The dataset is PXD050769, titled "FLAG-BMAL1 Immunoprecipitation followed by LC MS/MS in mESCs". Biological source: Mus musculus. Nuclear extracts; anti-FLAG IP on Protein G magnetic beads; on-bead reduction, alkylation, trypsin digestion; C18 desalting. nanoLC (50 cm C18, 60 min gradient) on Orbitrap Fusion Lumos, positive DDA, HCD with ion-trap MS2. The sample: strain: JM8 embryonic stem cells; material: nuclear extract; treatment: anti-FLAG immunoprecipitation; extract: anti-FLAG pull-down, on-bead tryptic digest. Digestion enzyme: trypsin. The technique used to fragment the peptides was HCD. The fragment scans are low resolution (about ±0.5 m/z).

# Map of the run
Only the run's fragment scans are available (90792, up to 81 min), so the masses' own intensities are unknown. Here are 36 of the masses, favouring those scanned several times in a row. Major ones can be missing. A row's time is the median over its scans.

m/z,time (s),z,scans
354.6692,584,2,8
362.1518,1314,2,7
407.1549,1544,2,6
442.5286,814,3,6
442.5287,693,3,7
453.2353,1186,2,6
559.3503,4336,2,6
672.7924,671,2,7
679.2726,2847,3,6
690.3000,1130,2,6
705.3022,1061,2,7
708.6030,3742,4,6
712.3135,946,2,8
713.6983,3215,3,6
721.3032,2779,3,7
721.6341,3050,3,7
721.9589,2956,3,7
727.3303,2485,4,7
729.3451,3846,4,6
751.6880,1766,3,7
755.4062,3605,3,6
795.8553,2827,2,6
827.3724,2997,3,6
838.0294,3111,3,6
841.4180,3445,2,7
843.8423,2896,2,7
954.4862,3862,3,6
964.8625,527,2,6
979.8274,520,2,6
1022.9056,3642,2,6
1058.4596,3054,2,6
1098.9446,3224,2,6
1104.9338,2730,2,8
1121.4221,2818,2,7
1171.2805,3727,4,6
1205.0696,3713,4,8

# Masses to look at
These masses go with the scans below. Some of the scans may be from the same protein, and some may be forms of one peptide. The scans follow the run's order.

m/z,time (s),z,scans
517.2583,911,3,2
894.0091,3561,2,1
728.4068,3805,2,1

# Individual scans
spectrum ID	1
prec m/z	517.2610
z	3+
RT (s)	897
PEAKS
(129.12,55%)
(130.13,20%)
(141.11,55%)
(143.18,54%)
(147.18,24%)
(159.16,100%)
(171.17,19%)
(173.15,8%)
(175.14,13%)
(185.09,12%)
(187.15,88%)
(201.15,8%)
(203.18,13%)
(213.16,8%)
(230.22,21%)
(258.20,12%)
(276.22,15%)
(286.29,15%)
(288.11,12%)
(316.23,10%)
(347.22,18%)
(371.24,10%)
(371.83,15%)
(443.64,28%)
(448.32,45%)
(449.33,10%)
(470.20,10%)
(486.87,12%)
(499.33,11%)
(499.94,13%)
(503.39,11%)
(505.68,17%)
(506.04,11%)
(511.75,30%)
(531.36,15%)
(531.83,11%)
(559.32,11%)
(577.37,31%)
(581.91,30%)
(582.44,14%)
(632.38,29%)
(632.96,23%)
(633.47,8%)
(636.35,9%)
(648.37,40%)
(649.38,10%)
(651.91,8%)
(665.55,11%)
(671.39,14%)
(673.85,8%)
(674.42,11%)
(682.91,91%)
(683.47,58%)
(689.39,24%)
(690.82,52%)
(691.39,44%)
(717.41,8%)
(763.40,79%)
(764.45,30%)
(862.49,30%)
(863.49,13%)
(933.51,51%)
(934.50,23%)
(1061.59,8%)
Candidate sequences: {"GISLNM[+15.9949]EQWSQLK": 0.45}
Source protein: Activated RNA polymerase II transcriptional coactivator p15 (Sub1, P11031), if the peptide is right
Explained peaks:
129.12	y1-H2O
143.18	a2
147.18	y1
159.16	W immonium
171.17	b2
230.22	a3
258.20	b3
371.24	b4
632.38	b6
690.82	y11++

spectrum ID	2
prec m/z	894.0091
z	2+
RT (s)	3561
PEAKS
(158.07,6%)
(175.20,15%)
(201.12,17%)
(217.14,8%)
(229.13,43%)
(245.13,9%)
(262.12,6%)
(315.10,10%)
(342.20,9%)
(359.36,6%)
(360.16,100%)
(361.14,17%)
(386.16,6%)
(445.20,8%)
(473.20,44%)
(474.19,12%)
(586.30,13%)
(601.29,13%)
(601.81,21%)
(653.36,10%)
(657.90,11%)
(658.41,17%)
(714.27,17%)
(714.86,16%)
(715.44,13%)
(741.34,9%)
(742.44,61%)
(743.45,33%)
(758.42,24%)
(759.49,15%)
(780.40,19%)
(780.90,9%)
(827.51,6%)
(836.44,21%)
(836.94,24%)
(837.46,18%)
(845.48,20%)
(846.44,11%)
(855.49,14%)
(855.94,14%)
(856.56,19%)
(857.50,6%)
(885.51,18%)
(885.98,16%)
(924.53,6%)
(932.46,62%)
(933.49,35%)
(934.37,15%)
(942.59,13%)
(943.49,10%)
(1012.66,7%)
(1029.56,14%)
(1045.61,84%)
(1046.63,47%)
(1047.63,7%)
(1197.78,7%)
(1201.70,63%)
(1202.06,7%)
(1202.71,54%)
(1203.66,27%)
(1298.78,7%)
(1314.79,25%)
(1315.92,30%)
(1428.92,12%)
Candidate sequences: {"DIMLIKLSSP[+15.9949]VTLNAR": 0.25}
Source protein: trypsin (Try10, Q792Z1), if the peptide is right
Explained peaks:
158.07	y1-NH3
175.20	y1
201.12	a2
229.13	b2
342.20	b3-H2O or y3-H2O
360.16	y3 or b3
445.20	a4
473.20	b4 or y4
586.30	b5
601.81	y11++
657.90	y12++ or b12++
827.51	b7
836.44	y15++
855.49	y8-H2O
942.59	y9-H2O
1201.70	y11
1314.79	y12

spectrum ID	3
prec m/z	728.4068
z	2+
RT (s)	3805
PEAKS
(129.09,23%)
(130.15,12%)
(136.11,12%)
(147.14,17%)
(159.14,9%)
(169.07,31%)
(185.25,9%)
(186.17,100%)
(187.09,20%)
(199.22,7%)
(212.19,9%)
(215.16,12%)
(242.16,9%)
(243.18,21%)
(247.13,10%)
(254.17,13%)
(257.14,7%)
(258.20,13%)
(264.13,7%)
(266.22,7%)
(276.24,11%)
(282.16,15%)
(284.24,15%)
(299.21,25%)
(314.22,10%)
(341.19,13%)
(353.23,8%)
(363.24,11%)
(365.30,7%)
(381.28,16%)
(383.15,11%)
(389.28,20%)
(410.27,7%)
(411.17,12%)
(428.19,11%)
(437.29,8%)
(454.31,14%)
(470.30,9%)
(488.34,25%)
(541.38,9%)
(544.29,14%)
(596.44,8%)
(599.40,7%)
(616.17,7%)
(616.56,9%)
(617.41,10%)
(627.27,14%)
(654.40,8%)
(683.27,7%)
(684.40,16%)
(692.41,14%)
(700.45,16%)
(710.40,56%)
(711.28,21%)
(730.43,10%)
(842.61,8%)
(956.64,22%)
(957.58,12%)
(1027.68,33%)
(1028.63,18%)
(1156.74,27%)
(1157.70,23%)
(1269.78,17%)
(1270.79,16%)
Candidate sequences: {"GQLEAN[+0.9840]LLQVLEK": 0.55, "GQLEANLLQ[+0.9840]VLEK": 0.40}
These differ only in where the modification sits.
Explained peaks, taking the likeliest candidate:
129.09	y1-H2O
147.14	y1
169.07	b2-NH3
186.17	b2
258.20	y2-H2O
276.24	y2
282.16	b3-NH3
299.21	b3
365.30	y6++
389.28	y3
410.27	b4-H2O
411.17	b4-NH3
428.19	b4
470.30	y4-H2O or y8-H2O++
488.34	y4
599.40	y5-NH3
710.40	b7-NH3
711.28	b7-NH3 isotope
842.61	y7
957.58	y8
1028.63	y9
1157.70	y10
1270.79	y11

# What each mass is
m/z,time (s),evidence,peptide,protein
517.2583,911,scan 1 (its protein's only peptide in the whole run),GISLNM[+15.9949]EQWSQLK (only a guess),"Sub1, if the peptide is right (rests on one peptide)"
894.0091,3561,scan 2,DIMLIKLSSP[+15.9949]VTLNAR (only a guess),"Try10, if the peptide is right"
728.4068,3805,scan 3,GQLEAN[+0.9840]LLQVLEK (site uncertain),-